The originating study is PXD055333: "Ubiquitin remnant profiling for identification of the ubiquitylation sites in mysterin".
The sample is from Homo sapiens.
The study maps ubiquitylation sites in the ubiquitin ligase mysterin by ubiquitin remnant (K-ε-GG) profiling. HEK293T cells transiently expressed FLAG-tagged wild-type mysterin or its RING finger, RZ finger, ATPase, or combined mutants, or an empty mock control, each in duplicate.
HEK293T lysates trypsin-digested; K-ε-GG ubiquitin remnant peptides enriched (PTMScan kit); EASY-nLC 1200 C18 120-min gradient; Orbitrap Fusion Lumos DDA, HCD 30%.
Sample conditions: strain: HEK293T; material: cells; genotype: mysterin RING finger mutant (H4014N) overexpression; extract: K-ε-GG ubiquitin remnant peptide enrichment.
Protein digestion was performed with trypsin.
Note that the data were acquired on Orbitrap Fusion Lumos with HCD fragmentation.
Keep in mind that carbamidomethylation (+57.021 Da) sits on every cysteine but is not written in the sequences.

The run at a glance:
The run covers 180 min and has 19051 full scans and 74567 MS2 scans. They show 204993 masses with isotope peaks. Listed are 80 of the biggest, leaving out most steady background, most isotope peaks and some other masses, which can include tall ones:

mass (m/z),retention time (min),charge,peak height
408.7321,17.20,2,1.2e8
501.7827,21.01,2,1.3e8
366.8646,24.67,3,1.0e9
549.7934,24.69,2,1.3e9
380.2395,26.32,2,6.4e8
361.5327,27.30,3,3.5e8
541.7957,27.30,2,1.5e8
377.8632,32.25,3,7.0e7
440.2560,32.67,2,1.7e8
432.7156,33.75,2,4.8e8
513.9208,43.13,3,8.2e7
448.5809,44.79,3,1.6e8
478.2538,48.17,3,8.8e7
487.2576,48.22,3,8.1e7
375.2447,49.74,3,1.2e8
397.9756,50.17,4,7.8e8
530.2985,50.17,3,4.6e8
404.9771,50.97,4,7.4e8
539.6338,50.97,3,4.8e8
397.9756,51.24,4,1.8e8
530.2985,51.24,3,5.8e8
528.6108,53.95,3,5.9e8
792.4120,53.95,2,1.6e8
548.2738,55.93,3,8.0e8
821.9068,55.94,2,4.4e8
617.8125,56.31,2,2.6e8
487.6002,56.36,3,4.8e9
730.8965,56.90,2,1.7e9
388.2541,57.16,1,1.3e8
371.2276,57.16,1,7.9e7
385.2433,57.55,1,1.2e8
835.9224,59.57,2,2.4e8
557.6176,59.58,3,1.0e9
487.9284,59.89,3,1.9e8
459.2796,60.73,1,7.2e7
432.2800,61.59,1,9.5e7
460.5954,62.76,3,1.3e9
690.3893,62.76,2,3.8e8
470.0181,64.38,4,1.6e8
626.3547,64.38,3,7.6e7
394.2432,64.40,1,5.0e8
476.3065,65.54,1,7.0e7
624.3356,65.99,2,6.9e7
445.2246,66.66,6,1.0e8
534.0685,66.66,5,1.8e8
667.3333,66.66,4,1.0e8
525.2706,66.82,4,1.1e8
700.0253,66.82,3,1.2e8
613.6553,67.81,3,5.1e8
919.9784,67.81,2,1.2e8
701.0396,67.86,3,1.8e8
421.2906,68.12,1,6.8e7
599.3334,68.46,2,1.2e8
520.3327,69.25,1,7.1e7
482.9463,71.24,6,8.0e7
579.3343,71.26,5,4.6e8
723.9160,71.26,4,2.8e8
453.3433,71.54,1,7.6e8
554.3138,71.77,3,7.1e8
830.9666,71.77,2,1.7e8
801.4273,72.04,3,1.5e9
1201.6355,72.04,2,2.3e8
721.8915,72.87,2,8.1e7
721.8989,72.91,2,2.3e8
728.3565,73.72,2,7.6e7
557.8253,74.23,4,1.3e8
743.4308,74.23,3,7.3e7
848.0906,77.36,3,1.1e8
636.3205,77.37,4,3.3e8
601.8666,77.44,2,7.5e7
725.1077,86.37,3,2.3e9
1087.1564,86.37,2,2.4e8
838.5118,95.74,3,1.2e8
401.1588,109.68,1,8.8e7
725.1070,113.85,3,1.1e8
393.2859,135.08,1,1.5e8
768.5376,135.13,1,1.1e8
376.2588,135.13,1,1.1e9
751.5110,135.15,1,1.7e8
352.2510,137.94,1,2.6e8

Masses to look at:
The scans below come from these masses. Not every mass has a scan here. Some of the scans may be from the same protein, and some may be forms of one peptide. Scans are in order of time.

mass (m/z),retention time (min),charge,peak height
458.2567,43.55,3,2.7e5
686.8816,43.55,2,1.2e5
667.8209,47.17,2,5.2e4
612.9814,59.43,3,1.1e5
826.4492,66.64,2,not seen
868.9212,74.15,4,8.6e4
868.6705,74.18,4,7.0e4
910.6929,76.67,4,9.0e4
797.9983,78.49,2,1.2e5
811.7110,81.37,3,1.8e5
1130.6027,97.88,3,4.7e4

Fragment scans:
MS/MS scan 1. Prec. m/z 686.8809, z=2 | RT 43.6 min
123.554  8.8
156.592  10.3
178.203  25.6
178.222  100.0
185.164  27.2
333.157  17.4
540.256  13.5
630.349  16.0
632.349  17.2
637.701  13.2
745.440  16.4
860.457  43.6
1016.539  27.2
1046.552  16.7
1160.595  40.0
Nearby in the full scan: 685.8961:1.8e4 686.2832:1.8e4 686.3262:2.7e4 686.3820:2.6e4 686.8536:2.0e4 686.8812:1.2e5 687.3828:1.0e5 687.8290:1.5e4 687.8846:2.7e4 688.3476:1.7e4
Peptide: VINSVDIK[GG]QSR
Estimated confidence: 99%
Competing matches: -
Protein: WD repeat-containing protein 1 (WDR1, O75083)
What each peak is:
185.164: a2
632.349: y4
745.440: y5
860.457: y6
1046.552: y8
1160.595: y9

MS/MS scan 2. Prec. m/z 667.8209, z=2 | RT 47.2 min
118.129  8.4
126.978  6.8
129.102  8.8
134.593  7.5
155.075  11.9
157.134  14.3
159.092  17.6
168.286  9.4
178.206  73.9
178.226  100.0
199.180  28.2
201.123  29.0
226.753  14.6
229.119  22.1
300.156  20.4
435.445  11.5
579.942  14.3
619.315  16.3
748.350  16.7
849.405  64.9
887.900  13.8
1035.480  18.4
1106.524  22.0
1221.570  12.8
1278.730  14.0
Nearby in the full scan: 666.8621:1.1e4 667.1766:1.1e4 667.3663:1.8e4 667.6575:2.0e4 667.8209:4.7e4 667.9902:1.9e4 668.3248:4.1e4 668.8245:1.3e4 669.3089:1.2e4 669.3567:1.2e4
Peptide: DIAWTEDSK[GG]R
Estimated confidence: 99%
Competing matches: -
Protein: WD repeat-containing protein 1 (WDR1, O75083)
What each peak is:
159.092: immonium W
201.123: a2
229.119: b2
300.156: b3
619.315: y4
748.350: y5
849.405: y6
1035.480: y7
1106.524: y8

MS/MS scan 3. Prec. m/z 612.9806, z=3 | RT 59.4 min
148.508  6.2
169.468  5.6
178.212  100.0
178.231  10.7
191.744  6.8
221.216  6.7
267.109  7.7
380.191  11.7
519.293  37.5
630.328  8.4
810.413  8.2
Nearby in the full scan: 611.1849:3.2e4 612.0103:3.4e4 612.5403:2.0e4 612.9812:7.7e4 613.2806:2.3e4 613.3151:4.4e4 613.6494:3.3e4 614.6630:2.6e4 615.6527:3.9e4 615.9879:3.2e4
Peptide: EHLLK[GG]YEYQPFAGK
Estimated confidence: 90%
Competing matches: -
Protein: WD repeat-containing protein 1 (WDR1, O75083)
What each peak is:
267.109: b2
380.191: b3
519.293: y5
630.328: y6-17
810.413: y7

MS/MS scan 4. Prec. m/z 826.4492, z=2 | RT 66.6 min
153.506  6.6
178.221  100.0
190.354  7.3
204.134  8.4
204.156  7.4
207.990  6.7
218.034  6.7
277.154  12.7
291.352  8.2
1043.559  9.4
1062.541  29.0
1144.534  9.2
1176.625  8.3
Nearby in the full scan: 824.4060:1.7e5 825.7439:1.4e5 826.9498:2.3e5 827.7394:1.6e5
Peptide: LYSILGTTLK[GG]DEGK
Estimated confidence: 60%
Competing matches: -
Protein: WD repeat-containing protein 1 (WDR1, O75083), if the peptide is right
What each peak is:
204.134: y2
277.154: b2
1062.541: y9

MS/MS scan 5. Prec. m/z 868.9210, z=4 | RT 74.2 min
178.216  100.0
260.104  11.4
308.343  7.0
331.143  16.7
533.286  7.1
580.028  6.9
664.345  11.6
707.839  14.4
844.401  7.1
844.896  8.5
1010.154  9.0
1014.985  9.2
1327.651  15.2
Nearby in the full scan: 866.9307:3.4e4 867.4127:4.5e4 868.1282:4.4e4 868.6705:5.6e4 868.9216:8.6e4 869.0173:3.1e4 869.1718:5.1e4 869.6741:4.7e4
Peptide: VCALGGSK[GG]AHDGGIYAISWSPDSTHLLSASGDK at M+1
Estimated confidence: 60%
Competing matches: -
Protein: WD repeat-containing protein 1 (WDR1, O75083), if the peptide is right
What each peak is:
260.104: b2
331.143: b3
707.839: y14^2
844.401: y16^2
844.896: y16^2 M+1
1010.154: y29^3
1327.651: y13

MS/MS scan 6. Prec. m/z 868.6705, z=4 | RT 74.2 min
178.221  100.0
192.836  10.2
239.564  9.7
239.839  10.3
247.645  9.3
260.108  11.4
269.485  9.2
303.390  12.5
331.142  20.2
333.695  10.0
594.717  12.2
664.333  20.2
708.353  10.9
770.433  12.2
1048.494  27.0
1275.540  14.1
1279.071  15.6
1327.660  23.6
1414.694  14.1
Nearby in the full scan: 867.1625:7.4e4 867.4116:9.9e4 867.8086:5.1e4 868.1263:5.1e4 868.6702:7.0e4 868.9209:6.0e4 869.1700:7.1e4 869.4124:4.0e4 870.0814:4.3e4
Peptide: VCALGGSK[GG]AHDGGIYAISWSPDSTHLLSASGDK
Estimated confidence: 60%
Competing matches: -
Protein: WD repeat-containing protein 1 (WDR1, O75083), if the peptide is right
What each peak is:
260.108: b2
664.333: y13^2
1327.660: y13
1414.694: y14

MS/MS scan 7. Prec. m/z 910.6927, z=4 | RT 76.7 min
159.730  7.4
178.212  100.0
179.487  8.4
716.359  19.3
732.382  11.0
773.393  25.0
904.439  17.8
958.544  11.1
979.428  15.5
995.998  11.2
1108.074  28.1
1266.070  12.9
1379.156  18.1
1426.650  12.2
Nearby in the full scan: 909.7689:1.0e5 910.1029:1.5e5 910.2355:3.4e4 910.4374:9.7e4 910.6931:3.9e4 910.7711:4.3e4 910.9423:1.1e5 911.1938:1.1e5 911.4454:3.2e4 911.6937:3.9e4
Peptide: K[GG]CFSIDNPGYEPEVVAVHPGGDTVAIGGVDGNVR
Estimated confidence: 60%
Competing matches: -
Protein: WD repeat-containing protein 1 (WDR1, O75083), if the peptide is right
What each peak is:
716.359: y7
773.393: y8
979.428: b7
1108.074: y23^2
1379.156: y28-18^2

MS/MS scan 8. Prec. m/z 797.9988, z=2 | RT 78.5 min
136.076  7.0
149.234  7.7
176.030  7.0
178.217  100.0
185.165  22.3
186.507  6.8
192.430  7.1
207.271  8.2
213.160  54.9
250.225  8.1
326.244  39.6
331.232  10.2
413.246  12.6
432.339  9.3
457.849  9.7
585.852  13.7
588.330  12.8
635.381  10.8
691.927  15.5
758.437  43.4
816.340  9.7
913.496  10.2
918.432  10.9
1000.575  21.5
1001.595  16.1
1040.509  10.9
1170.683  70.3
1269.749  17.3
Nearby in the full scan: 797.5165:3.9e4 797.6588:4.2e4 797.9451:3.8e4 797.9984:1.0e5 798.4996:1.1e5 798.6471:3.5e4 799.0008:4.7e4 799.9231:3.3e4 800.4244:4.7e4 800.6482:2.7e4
Peptide: VLLVGLK[GG]GLGAEIAK
Estimated confidence: 99%
Competing matches: -
Protein: SUMO-activating enzyme subunit 1 (SAE1, Q9UBE0)
What each peak is:
185.165: a2
213.160: b2
326.244: b3
331.232: y3
585.852: y11^2
588.330: y6
635.381: y12^2
691.927: y13^2
758.437: y8
1000.575: y9
1170.683: y11
1269.749: y12

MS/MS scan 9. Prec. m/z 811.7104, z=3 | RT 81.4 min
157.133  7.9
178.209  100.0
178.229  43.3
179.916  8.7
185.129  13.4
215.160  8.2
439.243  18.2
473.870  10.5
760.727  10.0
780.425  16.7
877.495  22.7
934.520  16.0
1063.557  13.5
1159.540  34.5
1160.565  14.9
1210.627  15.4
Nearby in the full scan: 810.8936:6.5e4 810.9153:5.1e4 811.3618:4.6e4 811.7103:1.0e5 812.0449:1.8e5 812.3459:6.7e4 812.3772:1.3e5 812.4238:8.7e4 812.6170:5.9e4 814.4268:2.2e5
Peptide: LATGSDDNCAAFFEGPPFK[GG]FK
Estimated confidence: 85%
Competing matches: -
Protein: WD repeat-containing protein 1 (WDR1, O75083)
What each peak is:
157.133: a2
185.129: b2
877.495: y6
934.520: y7
1063.557: y8
1210.627: y9

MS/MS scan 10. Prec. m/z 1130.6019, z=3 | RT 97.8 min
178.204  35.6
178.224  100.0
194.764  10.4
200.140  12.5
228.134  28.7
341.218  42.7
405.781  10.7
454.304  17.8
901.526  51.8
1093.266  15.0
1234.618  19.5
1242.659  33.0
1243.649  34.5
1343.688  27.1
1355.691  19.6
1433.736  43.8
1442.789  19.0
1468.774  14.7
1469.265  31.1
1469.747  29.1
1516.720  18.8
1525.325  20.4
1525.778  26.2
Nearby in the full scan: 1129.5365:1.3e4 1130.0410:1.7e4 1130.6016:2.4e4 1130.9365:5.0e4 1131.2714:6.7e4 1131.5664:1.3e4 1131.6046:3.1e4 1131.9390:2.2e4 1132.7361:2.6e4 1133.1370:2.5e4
Peptide: NLILAGVK[GG]GLTMLDHEQVTPEDPGAQFLIR
Estimated confidence: 60%
Competing matches: -
Protein: SUMO-activating enzyme subunit 1 (SAE1, Q9UBE0), if the peptide is right
What each peak is:
200.140: a2
228.134: b2
341.218: b3
454.304: b4
901.526: y8
1242.659: y11
1343.688: y12
1442.789: y13
1468.774: y26^2
1469.265: y26^2 M+1

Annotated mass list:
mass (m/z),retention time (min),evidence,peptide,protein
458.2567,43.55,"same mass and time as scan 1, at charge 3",VINSVDIK[GG]QSR,WDR1
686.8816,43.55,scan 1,VINSVDIK[GG]QSR,WDR1
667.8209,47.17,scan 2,DIAWTEDSK[GG]R,WDR1
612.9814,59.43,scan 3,EHLLK[GG]YEYQPFAGK,WDR1
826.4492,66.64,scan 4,LYSILGTTLK[GG]DEGK (uncertain),"WDR1, if the peptide is right"
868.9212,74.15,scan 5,VCALGGSK[GG]AHDGGIYAISWSPDSTHLLSASGDK at M+1 (uncertain),"WDR1, if the peptide is right"
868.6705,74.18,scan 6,VCALGGSK[GG]AHDGGIYAISWSPDSTHLLSASGDK (uncertain),"WDR1, if the peptide is right"
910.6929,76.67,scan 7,K[GG]CFSIDNPGYEPEVVAVHPGGDTVAIGGVDGNVR (uncertain),"WDR1, if the peptide is right"
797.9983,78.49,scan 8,VLLVGLK[GG]GLGAEIAK,SAE1
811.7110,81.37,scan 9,LATGSDDNCAAFFEGPPFK[GG]FK,WDR1
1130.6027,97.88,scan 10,NLILAGVK[GG]GLTMLDHEQVTPEDPGAQFLIR (uncertain),"SAE1, if the peptide is right"

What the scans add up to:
- Scans 1, 2, 3 and 9: 4 peptides of WD repeat-containing protein 1 (WDR1, O75083). These scans cover residues 91-104, 107-116, 148-158 and 162-182 of its 606 residues. Scans 4, 5, 6 and 7 may belong here too.